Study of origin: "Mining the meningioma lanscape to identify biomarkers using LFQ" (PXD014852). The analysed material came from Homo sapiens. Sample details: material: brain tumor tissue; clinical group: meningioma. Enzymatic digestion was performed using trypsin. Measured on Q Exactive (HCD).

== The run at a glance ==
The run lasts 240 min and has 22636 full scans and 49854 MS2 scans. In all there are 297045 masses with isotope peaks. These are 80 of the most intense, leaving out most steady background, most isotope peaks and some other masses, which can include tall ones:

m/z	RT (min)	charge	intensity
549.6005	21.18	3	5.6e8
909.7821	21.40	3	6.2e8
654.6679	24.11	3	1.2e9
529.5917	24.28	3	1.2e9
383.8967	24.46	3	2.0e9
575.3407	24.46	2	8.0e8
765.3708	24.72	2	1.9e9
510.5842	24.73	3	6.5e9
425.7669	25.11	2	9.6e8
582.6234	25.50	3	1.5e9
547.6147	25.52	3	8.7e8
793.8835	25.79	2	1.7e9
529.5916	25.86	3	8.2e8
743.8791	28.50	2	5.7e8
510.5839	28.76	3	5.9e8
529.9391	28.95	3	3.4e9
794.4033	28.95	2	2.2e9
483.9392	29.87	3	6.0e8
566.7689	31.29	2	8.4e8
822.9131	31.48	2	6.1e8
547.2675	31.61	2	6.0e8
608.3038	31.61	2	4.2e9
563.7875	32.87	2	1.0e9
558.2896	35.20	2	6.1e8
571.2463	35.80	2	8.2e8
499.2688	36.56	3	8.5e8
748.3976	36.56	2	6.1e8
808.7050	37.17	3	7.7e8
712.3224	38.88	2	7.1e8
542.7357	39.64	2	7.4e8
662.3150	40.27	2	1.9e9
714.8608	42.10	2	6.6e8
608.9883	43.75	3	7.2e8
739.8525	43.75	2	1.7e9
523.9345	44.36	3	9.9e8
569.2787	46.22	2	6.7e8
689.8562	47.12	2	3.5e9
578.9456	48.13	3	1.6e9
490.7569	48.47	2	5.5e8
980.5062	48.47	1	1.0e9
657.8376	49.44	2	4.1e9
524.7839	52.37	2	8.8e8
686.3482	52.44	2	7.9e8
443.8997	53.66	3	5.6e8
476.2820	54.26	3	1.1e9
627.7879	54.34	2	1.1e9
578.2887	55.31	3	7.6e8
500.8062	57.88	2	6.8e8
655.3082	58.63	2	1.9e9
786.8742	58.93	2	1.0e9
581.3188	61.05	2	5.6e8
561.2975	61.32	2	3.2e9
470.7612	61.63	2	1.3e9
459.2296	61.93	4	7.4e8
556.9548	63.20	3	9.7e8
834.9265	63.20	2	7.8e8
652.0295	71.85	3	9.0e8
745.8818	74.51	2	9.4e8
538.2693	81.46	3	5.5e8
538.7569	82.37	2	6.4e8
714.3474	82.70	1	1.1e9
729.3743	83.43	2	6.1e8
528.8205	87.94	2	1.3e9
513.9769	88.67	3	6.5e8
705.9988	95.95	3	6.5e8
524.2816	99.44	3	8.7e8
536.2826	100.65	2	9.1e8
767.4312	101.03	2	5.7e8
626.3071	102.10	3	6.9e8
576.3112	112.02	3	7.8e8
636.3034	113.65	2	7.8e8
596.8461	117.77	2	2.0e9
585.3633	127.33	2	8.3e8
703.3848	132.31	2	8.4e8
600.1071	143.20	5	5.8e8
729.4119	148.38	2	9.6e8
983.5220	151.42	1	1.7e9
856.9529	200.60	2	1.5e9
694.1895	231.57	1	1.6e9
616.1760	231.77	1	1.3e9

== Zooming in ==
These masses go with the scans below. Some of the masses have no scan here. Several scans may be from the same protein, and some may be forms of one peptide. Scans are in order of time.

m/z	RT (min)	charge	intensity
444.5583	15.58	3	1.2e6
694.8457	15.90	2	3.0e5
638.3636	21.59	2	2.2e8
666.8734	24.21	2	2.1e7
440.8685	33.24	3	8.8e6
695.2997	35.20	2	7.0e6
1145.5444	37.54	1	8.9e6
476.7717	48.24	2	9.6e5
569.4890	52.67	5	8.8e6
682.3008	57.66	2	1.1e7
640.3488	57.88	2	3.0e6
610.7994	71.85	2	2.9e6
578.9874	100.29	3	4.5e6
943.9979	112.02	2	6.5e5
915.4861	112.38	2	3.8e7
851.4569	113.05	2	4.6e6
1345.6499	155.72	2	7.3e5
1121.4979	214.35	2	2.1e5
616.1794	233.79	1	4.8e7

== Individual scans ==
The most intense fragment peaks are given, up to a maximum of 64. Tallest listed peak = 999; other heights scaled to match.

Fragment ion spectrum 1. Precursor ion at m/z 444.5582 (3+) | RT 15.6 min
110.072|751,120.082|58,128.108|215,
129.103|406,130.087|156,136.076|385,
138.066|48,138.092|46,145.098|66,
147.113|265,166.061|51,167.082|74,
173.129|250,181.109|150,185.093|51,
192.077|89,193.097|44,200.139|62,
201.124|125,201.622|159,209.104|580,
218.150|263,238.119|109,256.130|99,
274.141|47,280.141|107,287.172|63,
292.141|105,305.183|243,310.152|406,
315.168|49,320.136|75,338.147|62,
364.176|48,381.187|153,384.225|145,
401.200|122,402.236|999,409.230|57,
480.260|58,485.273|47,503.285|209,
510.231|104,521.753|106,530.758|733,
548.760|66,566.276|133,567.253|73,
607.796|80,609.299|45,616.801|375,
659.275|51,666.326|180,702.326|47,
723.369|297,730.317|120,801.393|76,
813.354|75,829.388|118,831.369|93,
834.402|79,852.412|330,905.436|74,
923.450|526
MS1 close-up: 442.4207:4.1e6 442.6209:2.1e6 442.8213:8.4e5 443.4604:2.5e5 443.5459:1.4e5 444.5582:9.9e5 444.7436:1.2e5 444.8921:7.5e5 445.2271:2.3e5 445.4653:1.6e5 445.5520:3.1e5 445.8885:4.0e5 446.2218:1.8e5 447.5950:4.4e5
Best candidate: VTAHAEGYTPSAK - 99%
Protein: Adipocyte enhancer-binding protein 1 (AEBP1, Q8IUX7)
Marked peaks:
ion	m/z
immonium H	110.072
y1-H2O	129.103
y1-NH3	130.087
immonium Y	136.076
y1	147.113
int. PS-H2O	167.082
a2	173.129
int. AH-CO	181.109
int. PS	185.093
y2-H2O	200.139
b2	201.124
y4 2+	201.622
int. AH	209.104
y2	218.150
int. PSA-H2O	238.119
int. PSA	256.130
int. AHA	280.141
y3-H2O	287.172
int. TAH-H2O	292.141
y3	305.183
int. TAH	310.152
int. HAE-H2O	320.136
int. HAE	338.147
int. TAHA	381.187
y4-H2O	384.225
y4	402.236
b5	480.260
y5-H2O	485.273
y5	503.285
y10-H2O 2+	521.753
y10 2+	530.758
b11-H2O 2+	548.760
y11 2+	566.276
y12-H2O 2+	607.796
b6	609.299
y12 2+	616.801
b7	666.326
y7	723.369
a8	801.393
b8	829.388
y8-H2O	834.402
y8	852.412
y9-H2O	905.436
y9	923.450

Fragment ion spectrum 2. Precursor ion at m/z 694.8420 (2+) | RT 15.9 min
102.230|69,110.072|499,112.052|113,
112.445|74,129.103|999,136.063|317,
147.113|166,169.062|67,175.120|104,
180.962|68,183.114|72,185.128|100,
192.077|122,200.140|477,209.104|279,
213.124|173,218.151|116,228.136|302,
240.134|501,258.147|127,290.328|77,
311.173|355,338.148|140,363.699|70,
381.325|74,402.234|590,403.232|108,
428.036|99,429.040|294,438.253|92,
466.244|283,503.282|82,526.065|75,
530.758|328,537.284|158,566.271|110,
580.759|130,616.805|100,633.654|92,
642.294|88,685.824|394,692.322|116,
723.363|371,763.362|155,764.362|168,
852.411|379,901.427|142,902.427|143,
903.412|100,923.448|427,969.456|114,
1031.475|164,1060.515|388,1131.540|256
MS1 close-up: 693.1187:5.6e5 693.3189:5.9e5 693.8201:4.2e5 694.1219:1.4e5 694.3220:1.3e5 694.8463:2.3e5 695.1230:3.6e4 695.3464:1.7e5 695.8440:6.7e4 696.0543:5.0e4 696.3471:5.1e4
Against scan 1, the neutral mass is about 57.02 Da heavier. Shared peaks include scan 1's y4, y5, y7, y8, y9, y10 2+, y11 2+ and y12 2+. Shifted by that mass: scan 1's b2 to 258.147, b5 to 537.284.
Best candidate: (cam)-VTAHAEGYTPSAK - 90%
Protein: Adipocyte enhancer-binding protein 1 (AEBP1, Q8IUX7)
Marked peaks:
ion	m/z
immonium H	110.072
a1	129.103
y1	147.113
y2-H2O	200.140
int. AH	209.104
y2	218.151
b2-H2O	240.134
b2	258.147
b3-H2O	311.173
int. HAE	338.148
y4	402.234
b4	466.244
y5	503.282
y10 2+	530.758
b5	537.284
y11 2+	566.271
y12 2+	616.805
y7	723.363
y8	852.411
y9	923.448
b9-H2O	969.456
y10	1060.515
y11	1131.540

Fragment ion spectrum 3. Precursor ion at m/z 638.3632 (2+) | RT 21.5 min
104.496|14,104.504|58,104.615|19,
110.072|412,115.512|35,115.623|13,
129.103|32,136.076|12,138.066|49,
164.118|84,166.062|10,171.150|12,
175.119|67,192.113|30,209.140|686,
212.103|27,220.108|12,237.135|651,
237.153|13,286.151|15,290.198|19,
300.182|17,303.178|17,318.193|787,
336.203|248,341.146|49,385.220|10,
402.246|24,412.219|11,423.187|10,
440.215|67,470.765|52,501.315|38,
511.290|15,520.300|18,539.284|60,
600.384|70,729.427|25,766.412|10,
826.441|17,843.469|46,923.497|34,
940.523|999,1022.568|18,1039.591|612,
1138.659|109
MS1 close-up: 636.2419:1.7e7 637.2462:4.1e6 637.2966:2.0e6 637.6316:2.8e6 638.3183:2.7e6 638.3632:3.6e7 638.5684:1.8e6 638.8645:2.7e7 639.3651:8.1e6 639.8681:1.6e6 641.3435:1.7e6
Best candidate: HVVPNEVVVQR - 99%
Protein: Gelsolin (GSN, P06396)
Marked peaks:
ion	m/z
immonium H	110.072
y1	175.119
a2	209.140
int. PN	212.103
b2	237.135
y2-NH3	286.151
y2	303.178
b3-H2O	318.193
b3	336.203
int. PNE	341.146
y3-NH3	385.220
y3	402.246
int. VPNE	440.215
y8 2+	470.765
y4	501.315
y9-H2O 2+	511.290
y9 2+	520.300
int. PNEVV	539.284
y5	600.384
y6	729.427
y7-NH3	826.441
y7	843.469
y8-NH3	923.497
y8	940.523
y9-NH3	1022.568
y9	1039.591
y10	1138.659

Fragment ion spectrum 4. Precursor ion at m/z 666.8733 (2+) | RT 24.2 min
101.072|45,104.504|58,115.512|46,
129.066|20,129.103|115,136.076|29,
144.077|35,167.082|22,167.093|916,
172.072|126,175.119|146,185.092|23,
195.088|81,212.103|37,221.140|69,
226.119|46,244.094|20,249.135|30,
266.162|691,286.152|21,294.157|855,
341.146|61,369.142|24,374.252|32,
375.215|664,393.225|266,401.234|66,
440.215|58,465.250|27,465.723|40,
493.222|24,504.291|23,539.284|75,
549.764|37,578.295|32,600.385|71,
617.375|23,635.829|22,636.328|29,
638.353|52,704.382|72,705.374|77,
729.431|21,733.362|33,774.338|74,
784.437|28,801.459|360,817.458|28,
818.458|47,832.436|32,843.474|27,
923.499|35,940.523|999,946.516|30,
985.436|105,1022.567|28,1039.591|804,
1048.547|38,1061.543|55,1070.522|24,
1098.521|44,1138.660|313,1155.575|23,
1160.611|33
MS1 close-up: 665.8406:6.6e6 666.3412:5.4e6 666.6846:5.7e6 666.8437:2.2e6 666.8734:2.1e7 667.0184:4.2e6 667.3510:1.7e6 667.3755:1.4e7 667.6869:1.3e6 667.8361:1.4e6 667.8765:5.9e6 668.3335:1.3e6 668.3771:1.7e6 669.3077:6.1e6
Relative to scan 3, this peptide measures about 57.02 Da heavier. The peaks in common include scan 3's y1, y5, y6, y7, y8, y9 and y10. Moved by the same mass: that scan's b2 to 294.157, b3 to 393.225.
Best candidate: H(cam)VVPNEVVVQR - 75%; alternatively (cam)-HVVPNEVVVQR - 15%
Protein: Gelsolin (GSN, P06396)
Marked peaks (first sequence):
ion	m/z
immonium Q	101.072
a1	167.093
y1	175.119
int. PN	212.103
int. NE	244.094
a2	266.162
y2-NH3	286.152
b2	294.157
int. PNE	341.146
b3-H2O	375.215
b3	393.225
int. VPNE	440.215
int. PNEVV	539.284
y5	600.385
int. PNEVVV	638.353
a6	705.374
y6	729.431
b6	733.362
b7	832.436
y7	843.474
y8-NH3	923.499
y8	940.523
y9-NH3	1022.567
y9	1039.591
y10	1138.660

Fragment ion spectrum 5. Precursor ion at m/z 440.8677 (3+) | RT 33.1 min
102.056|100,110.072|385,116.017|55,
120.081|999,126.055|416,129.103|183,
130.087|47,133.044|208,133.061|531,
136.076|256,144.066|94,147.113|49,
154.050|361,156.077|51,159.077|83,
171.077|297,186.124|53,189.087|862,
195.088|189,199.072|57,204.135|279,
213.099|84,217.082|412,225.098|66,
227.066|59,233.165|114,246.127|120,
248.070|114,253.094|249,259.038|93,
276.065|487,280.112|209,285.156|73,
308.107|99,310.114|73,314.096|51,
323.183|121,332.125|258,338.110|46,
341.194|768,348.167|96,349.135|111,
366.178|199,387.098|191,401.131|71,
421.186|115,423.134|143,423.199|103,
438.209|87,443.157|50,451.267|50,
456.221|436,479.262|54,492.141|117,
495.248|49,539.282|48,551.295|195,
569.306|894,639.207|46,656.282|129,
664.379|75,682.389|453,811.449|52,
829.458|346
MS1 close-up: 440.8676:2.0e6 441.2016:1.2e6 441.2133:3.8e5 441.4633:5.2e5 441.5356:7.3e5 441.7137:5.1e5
Best candidate: SEDC(cam)FILDHGK - 99%
Protein: Gelsolin (GSN, P06396)
Marked peaks:
ion	m/z
immonium E	102.056
immonium H	110.072
immonium F	120.081
y1-H2O	129.103
y1-NH3	130.087
immonium C(cam)	133.044
y1	147.113
y2-H2O	186.124
a2	189.087
int. HG	195.088
b2-H2O	199.072
y2	204.135
b2	217.082
int. DH-CO	225.098
int. DC(cam)-CO	248.070
int. DH	253.094
int. DC(cam)	276.065
int. C(cam)F-CO	280.112
y5 2+	285.156
int. C(cam)F	308.107
int. DHG	310.114
b3-H2O	314.096
y3-H2O	323.183
y3	341.194
int. LDH	366.178
int. DC(cam)F	423.134
int. LDHG	423.199
y4-H2O	438.209
y4	456.221
int. ILDH	479.262
b4	492.141
y8 2+	495.248
y5-H2O	551.295
y5	569.306
b5	639.207
y6-H2O	664.379
y6	682.389
y7-H2O	811.449
y7	829.458

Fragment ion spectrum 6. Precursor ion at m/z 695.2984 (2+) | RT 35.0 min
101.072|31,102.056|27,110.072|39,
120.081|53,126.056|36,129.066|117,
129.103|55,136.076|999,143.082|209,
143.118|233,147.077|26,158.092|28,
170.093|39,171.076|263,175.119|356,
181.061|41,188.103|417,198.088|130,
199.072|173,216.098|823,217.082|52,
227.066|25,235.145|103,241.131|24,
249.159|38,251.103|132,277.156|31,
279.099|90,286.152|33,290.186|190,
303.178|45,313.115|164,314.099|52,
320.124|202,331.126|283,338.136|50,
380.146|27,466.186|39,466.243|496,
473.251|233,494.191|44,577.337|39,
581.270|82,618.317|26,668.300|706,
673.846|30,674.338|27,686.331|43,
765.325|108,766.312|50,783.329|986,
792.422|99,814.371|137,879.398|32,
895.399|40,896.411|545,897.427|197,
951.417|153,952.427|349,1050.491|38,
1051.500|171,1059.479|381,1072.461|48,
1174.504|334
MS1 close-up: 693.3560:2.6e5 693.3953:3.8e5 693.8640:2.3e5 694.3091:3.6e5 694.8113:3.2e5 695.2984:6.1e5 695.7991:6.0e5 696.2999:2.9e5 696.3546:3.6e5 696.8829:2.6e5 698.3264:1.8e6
Best candidate: NTDYLDSDYQR - 99%
Protein: Endonuclease domain-containing 1 protein (ENDOD1, O94919)
Marked peaks:
ion	m/z
immonium Q	101.072
immonium Y	136.076
y1-NH3	158.092
y1	175.119
a2	188.103
b2-H2O	198.088
b2-NH3	199.072
b2	216.098
int. TD	217.082
int. YL-CO	249.159
int. DY-CO	251.103
int. YL	277.156
int. DY	279.099
y2-NH3	286.152
y2	303.178
b3-H2O	313.115
b3-NH3	314.099
b3	331.126
int. TDY	380.146
y3	466.243
b4	494.191
y4	581.270
y5	668.300
y6-H2O	765.325
y6	783.329
y7	896.411
y8	1059.479
y9	1174.504

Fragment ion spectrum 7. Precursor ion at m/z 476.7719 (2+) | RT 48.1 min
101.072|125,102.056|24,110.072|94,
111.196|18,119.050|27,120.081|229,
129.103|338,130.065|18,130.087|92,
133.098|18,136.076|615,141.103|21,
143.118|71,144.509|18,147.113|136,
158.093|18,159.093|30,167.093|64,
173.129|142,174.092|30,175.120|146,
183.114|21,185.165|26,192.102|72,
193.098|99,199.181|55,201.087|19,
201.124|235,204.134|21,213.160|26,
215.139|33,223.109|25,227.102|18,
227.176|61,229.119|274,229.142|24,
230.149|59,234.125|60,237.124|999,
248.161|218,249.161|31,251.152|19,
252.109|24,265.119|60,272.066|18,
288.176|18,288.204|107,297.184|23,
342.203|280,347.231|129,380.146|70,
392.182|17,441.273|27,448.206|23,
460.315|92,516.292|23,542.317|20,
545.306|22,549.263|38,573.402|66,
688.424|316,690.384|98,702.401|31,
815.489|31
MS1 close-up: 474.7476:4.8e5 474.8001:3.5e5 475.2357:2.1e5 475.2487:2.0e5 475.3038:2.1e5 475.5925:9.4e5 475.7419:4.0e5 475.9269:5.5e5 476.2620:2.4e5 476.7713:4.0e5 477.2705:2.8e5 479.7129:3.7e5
Best candidate: TYDILVTK - 99%
Protein: cAMP-dependent protein kinase type II-alpha regulatory subunit (PRKAR2A, P13861)
Marked peaks:
ion	m/z
y1-H2O	129.103
y1-NH3	130.087
immonium Y	136.076
y1	147.113
int. VT-CO	173.129
int. VT-H2O	183.114
int. LV-CO	185.165
int. IL-CO	199.181
int. VT	201.124
int. LV	213.160
int. IL	227.176
int. DI	229.119
y2-H2O	230.149
a2	237.124
y2	248.161
b2	265.119
int. DIL	342.203
y3	347.231
b3	380.146
int. YDI	392.182
int. DILV	441.273
y4	460.315
y5	573.402
y6	688.424

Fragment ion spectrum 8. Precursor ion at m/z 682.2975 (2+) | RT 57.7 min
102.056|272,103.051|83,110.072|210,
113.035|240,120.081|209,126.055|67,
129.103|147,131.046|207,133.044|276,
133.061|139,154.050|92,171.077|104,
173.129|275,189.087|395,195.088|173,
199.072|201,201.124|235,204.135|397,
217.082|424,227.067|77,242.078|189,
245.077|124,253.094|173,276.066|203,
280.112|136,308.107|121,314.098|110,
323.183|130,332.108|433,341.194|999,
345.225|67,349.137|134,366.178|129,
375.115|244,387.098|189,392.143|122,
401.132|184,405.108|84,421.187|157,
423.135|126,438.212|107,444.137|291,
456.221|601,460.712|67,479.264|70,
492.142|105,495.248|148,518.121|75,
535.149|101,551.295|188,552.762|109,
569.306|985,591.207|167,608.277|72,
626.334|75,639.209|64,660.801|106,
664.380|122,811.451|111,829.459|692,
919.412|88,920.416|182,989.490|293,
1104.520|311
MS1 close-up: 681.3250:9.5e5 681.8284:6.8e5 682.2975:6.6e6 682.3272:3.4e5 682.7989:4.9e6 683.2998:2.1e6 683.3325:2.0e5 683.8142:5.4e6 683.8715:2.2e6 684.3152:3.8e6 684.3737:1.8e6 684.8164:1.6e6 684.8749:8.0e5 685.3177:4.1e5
Compared with scan 5, this peptide measures about 43.00 Da heavier. Recurring here: scan 5's y2, y3, y4, y5, y7 and y8 2+. Shifted by that mass: that scan's b4 to 535.149.
Best candidate: (carb)-SEDC(cam)FILDHGK - 90%
Protein: Gelsolin (GSN, P06396)
Marked peaks:
ion	m/z
immonium E	102.056
a1	103.051
immonium H	110.072
immonium F	120.081
y1-H2O	129.103
b1	131.046
immonium C(cam)	133.044
int. HG	195.088
y2	204.135
int. ED-CO	217.082
int. ED-H2O	227.067
b2-H2O	242.078
int. ED	245.077
int. DH	253.094
int. DC(cam)	276.066
int. C(cam)F-CO	280.112
int. C(cam)F	308.107
y3-H2O	323.183
y3	341.194
int. LDH	366.178
b3	375.115
int. EDC(cam)-H2O	387.098
int. EDC(cam)	405.108
int. DC(cam)F	423.135
y4-H2O	438.212
y4	456.221
int. ILDH	479.264
y8 2+	495.248
b4	535.149
y5-H2O	551.295
y9 2+	552.762
y5	569.306
y10-H2O 2+	608.277
y6-H2O	664.380
y7-H2O	811.451
y7	829.459
y8	989.490
y9	1104.520

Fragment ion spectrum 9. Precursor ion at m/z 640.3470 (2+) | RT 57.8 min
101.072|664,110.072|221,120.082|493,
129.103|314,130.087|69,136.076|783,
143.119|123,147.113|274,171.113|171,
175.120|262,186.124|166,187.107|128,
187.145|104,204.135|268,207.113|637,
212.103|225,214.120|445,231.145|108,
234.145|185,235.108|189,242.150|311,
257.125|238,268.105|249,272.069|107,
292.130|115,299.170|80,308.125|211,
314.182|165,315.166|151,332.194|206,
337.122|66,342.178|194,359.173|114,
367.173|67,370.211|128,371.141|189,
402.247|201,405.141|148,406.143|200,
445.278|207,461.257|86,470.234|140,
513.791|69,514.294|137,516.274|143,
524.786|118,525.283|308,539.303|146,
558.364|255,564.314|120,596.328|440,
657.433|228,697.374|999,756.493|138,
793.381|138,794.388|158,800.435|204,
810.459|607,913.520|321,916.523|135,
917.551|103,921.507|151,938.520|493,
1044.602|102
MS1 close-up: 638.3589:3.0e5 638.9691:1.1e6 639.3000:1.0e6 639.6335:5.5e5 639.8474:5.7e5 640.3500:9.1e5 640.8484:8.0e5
Best candidate: (carb)-GLQQITGHGGLR - 80%; alternatively anything else - 20%
Protein: NADH dehydrogenase [ubiquinone] 1 alpha subcomplex subunit 12 (NDUFA12, Q9UI09), if the peptide is right
Marked peaks:
ion	m/z
immonium Q	101.072
immonium H	110.072
y1	175.120
a2	186.124
b2	214.120
a3	314.182
b3	342.178
int. LQQ	370.211
y4	402.247
b4	470.234
y10-H2O 2+	524.786
y10-NH3 2+	525.283
y5	539.303
y6	596.328
y7	697.374
y8	810.459
y9	938.520
Looks chimeric with: AYQC(cam)VVLLQGK, 2+, precursor 639.85. Ions: y1 147.113, y2 204.135, b2 235.108, y3 332.194, y4 445.278, y5 558.364, y6 657.433

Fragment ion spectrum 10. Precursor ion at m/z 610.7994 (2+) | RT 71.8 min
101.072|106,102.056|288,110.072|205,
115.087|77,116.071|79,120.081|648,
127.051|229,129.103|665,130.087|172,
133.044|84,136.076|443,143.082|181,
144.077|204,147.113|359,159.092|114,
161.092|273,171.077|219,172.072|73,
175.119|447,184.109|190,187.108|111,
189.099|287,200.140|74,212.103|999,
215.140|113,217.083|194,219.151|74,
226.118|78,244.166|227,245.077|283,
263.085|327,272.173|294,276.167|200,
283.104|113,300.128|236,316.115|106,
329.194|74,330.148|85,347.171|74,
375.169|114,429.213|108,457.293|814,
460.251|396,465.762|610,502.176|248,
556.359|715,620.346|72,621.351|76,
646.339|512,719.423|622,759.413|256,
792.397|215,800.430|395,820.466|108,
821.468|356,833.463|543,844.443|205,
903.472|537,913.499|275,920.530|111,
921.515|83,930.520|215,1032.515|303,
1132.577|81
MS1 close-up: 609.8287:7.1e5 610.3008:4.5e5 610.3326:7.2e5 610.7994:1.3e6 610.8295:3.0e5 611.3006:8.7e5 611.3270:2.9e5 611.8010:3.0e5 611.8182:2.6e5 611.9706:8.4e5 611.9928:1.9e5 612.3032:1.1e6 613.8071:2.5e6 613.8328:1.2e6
Best candidate: TSEGSLWGLDR - 99%
Protein: cAMP-dependent protein kinase type II-alpha regulatory subunit (PRKAR2A, P13861)
Marked peaks:
ion	m/z
immonium E	102.056
immonium W	159.092
a2	161.092
b2-H2O	171.077
y1	175.119
y4	460.251
y5	646.339
y6	759.413
y8	903.472
y9	1032.515

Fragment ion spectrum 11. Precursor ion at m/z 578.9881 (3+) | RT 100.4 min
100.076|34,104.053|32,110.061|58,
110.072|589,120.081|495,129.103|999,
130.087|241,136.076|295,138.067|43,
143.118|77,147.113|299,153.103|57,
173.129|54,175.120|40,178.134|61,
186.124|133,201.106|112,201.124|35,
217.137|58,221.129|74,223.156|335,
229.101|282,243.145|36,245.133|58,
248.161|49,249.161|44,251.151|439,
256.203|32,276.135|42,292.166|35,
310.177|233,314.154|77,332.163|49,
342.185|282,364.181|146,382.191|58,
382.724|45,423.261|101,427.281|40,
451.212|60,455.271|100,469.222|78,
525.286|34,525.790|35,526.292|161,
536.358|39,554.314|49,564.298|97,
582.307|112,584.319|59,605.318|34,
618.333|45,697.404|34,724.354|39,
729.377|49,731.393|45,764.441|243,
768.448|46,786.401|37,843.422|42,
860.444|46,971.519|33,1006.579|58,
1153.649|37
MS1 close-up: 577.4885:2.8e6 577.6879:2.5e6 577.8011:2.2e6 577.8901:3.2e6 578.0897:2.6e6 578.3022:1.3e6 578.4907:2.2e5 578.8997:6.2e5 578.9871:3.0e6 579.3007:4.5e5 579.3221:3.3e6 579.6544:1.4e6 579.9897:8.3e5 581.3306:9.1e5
Best candidate: HLMSLFGGKPMIIYK - 99%
Protein: Gelsolin (GSN, P06396)
Marked peaks:
ion	m/z
immonium M	104.053
immonium H	110.072
immonium F	120.081
y1-H2O	129.103
y1-NH3	130.087
immonium Y	136.076
y1	147.113
int. SL-CO	173.129
int. GK	186.124
int. PM-CO	201.106
int. SL	201.124
int. LM-CO	217.137
a2	223.156
int. PM	229.101
int. GGK	243.145
int. LM	245.133
b2	251.151
y2-H2O	292.166
y2	310.177
int. LMS-H2O	314.154
int. LMS	332.163
int. PMI	342.185
b3-H2O	364.181
b3	382.191
y6 2+	382.724
y3	423.261
b4-H2O	451.212
int. PMII	455.271
b4	469.222
a5	554.314
b5-H2O	564.298
b5	582.307
int. PMIIY	618.333
b6	729.377
y6	764.441
b7	786.401
b8	843.422
b9	971.519
y9	1006.579
y10	1153.649

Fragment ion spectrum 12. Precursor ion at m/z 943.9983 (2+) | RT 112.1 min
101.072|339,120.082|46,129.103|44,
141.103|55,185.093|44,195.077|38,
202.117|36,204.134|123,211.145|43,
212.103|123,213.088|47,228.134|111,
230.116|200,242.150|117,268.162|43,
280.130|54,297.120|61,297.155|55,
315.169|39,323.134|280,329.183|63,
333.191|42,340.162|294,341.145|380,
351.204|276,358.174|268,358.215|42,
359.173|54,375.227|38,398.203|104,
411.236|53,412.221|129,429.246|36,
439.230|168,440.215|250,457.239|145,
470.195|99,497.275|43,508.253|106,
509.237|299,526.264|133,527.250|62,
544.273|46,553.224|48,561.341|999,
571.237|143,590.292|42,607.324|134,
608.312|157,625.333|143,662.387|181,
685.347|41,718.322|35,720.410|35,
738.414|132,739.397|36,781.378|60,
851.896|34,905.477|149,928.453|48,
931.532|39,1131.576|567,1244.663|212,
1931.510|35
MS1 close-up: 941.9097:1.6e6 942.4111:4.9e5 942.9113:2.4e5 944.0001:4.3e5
Best candidate: no peptide assigned

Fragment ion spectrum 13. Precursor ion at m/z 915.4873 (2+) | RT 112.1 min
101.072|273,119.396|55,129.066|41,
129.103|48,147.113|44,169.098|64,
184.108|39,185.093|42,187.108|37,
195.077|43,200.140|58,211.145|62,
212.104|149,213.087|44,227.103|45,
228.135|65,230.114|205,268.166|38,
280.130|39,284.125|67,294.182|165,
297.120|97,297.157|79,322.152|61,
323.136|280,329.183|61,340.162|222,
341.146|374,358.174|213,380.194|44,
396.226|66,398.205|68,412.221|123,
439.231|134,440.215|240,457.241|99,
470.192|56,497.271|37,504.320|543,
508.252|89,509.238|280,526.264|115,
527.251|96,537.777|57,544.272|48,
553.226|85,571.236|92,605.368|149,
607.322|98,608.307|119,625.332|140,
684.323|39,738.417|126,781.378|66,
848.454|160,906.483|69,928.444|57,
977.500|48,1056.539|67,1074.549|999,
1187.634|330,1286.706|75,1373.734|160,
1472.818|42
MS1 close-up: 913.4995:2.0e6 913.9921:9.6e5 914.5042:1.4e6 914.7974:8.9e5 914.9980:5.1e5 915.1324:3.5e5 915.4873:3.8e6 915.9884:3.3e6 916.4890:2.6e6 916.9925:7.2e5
Best candidate: QTQVSVLPEGGETPLFK - 99%
Protein: Gelsolin (GSN, P06396)
Marked peaks:
ion	m/z
a1	101.072
y1-H2O	129.103
y1	147.113
int. VS-H2O	169.098
int. VS	187.108
int. QV-CO	200.140
int. LP	211.145
b2-H2O	212.104
b2-NH3	213.087
int. PE	227.103
int. QV	228.135
b2	230.114
int. PEG	284.125
y2	294.182
int. TQV	329.183
b3-H2O	340.162
b3-NH3	341.146
b3	358.174
b4-H2O	439.231
b4-NH3	440.215
b4	457.241
int. PEGGE	470.192
y4	504.320
b5-H2O	526.264
b5-NH3	527.251
y10 2+	537.777
b5	544.272
int. PEGGET	571.236
y5	605.368
b6-H2O	625.332
b7-H2O	738.417
y8	848.454
precursor-H2O 2+	906.483
y9	977.500
y10-H2O	1056.539
y10	1074.549
y11	1187.634
y12	1286.706
y13	1373.734

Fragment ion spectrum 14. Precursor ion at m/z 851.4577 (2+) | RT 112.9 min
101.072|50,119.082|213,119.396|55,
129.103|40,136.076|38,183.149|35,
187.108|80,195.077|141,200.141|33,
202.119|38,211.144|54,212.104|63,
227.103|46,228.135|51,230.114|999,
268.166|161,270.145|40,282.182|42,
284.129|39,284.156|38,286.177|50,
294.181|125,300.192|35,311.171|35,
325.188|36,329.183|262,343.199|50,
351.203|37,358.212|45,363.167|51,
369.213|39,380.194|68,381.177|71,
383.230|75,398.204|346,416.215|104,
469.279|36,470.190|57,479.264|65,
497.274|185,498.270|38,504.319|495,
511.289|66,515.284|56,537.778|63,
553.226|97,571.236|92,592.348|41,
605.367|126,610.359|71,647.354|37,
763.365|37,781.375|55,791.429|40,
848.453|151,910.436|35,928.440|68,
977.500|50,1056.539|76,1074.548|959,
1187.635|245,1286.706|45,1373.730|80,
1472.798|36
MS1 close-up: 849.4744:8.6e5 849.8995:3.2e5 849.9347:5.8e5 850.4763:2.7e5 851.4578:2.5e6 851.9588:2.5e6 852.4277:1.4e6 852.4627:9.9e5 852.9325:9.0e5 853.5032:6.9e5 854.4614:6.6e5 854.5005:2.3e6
Relative to scan 13, the neutral mass is about 128.06 Da lighter. Recurring here: scan 13's y5, y8, y9, y10, y10 2+, y11, y12 and y13. Moved by the same mass: that scan's b3 to 230.114 (b2 here), b4 to 329.183 (b3 here), b5 to 416.215 (b4 here).
Best candidate: TQVSVLPEGGETPLFK - 99%
Protein: Gelsolin (GSN, P06396)
Marked peaks:
ion	m/z
immonium Q	101.072
y1-H2O	129.103
int. LP-CO	183.149
int. VS	187.108
int. QV-CO	200.141
a2	202.119
int. LP	211.144
b2-H2O	212.104
int. PE	227.103
int. QV	228.135
b2	230.114
int. VSV-H2O	268.166
int. SVL-H2O	282.182
int. VSV	286.177
y2	294.181
int. SVL	300.192
b3-H2O	311.171
b3	329.183
int. PLF	358.212
b4-H2O	398.204
b4	416.215
int. PEGGE	470.190
b5-H2O	497.274
y4	504.319
b5	515.284
y10 2+	537.778
int. PEGGET	571.236
y5	605.367
b6-H2O	610.359
y7	791.429
y8	848.453
y9	977.500
y10-H2O	1056.539
y10	1074.548
y11	1187.635
y12	1286.706
y13	1373.730
y14	1472.798

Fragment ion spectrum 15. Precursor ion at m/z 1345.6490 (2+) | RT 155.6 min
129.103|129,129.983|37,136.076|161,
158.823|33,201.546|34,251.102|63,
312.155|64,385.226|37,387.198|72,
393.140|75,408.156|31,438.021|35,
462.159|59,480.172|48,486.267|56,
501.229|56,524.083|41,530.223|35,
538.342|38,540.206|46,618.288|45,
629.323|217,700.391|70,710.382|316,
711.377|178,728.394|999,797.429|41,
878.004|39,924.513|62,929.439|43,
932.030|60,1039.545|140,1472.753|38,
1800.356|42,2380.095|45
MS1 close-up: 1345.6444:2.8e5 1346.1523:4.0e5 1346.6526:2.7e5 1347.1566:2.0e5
Best candidate: IEGSNKVPVDPATYGQFYGGDSYII - 60%; alternatively anything else - 40%
Protein: Gelsolin (GSN, P06396), if the peptide is right
Marked peaks:
ion	m/z
immonium Y	136.076
int. SY	251.102
int. PVD	312.155
int. GSNK	387.198
int. YGGD	393.140
b5	501.229
int. PATYGQ	618.288
b6	629.323
b7-H2O	710.382
b7	728.394
b9	924.513
b10	1039.545

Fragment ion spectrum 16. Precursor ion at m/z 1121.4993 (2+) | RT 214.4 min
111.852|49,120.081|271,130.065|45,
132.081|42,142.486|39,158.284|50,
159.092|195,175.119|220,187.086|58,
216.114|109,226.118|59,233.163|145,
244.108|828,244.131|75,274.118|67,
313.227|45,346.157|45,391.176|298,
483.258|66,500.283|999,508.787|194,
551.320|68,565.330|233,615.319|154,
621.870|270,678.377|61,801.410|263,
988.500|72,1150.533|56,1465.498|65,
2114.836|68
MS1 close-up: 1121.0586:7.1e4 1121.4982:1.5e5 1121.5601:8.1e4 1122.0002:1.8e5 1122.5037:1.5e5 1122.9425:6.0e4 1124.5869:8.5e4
Best candidate: GWFLGWDDDYWSVDPLDR - 90%
Protein: Gelsolin (GSN, P06396)
Marked peaks:
ion	m/z
immonium F	120.081
immonium W	159.092
y1	175.119
a2	216.114
b2	244.108
int. WS	274.118
b3	391.176
y4-NH3	483.258
y4	500.283
y7	801.410

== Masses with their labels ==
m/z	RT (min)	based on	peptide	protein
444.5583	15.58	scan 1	VTAHAEGYTPSAK	AEBP1
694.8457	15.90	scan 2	(cam)-VTAHAEGYTPSAK	AEBP1
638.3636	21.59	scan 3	HVVPNEVVVQR	GSN
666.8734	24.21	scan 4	H(cam)VVPNEVVVQR (site uncertain)	GSN
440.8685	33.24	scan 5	SEDC(cam)FILDHGK	GSN
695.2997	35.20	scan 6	NTDYLDSDYQR	ENDOD1
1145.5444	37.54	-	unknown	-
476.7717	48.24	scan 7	TYDILVTK	PRKAR2A
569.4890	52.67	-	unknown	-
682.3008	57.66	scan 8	(carb)-SEDC(cam)FILDHGK	GSN
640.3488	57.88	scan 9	(carb)-GLQQITGHGGLR (uncertain)	NDUFA12, if the peptide is right
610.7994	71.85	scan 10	TSEGSLWGLDR	PRKAR2A
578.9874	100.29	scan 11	HLMSLFGGKPMIIYK	GSN
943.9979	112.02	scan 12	unknown	-
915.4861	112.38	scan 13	QTQVSVLPEGGETPLFK	GSN
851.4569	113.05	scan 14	TQVSVLPEGGETPLFK	GSN
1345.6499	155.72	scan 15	IEGSNKVPVDPATYGQFYGGDSYII (uncertain)	GSN, if the peptide is right
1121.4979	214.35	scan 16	GWFLGWDDDYWSVDPLDR	GSN
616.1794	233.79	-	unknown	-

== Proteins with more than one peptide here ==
- Scans 3, 4, 5, 8, 11, 13, 14 and 16: 6 peptides of Gelsolin (GSN, P06396). These scans cover residues 178-188, 328-338, 374-390, 534-548 and 758-775 of its 782 residues. Scan 15 may belong here too.
- Scans 7 and 10: 2 peptides of cAMP-dependent protein kinase type II-alpha regulatory subunit (PRKAR2A, P13861). These scans cover residues 183-190 and 224-234 of its 404 residues.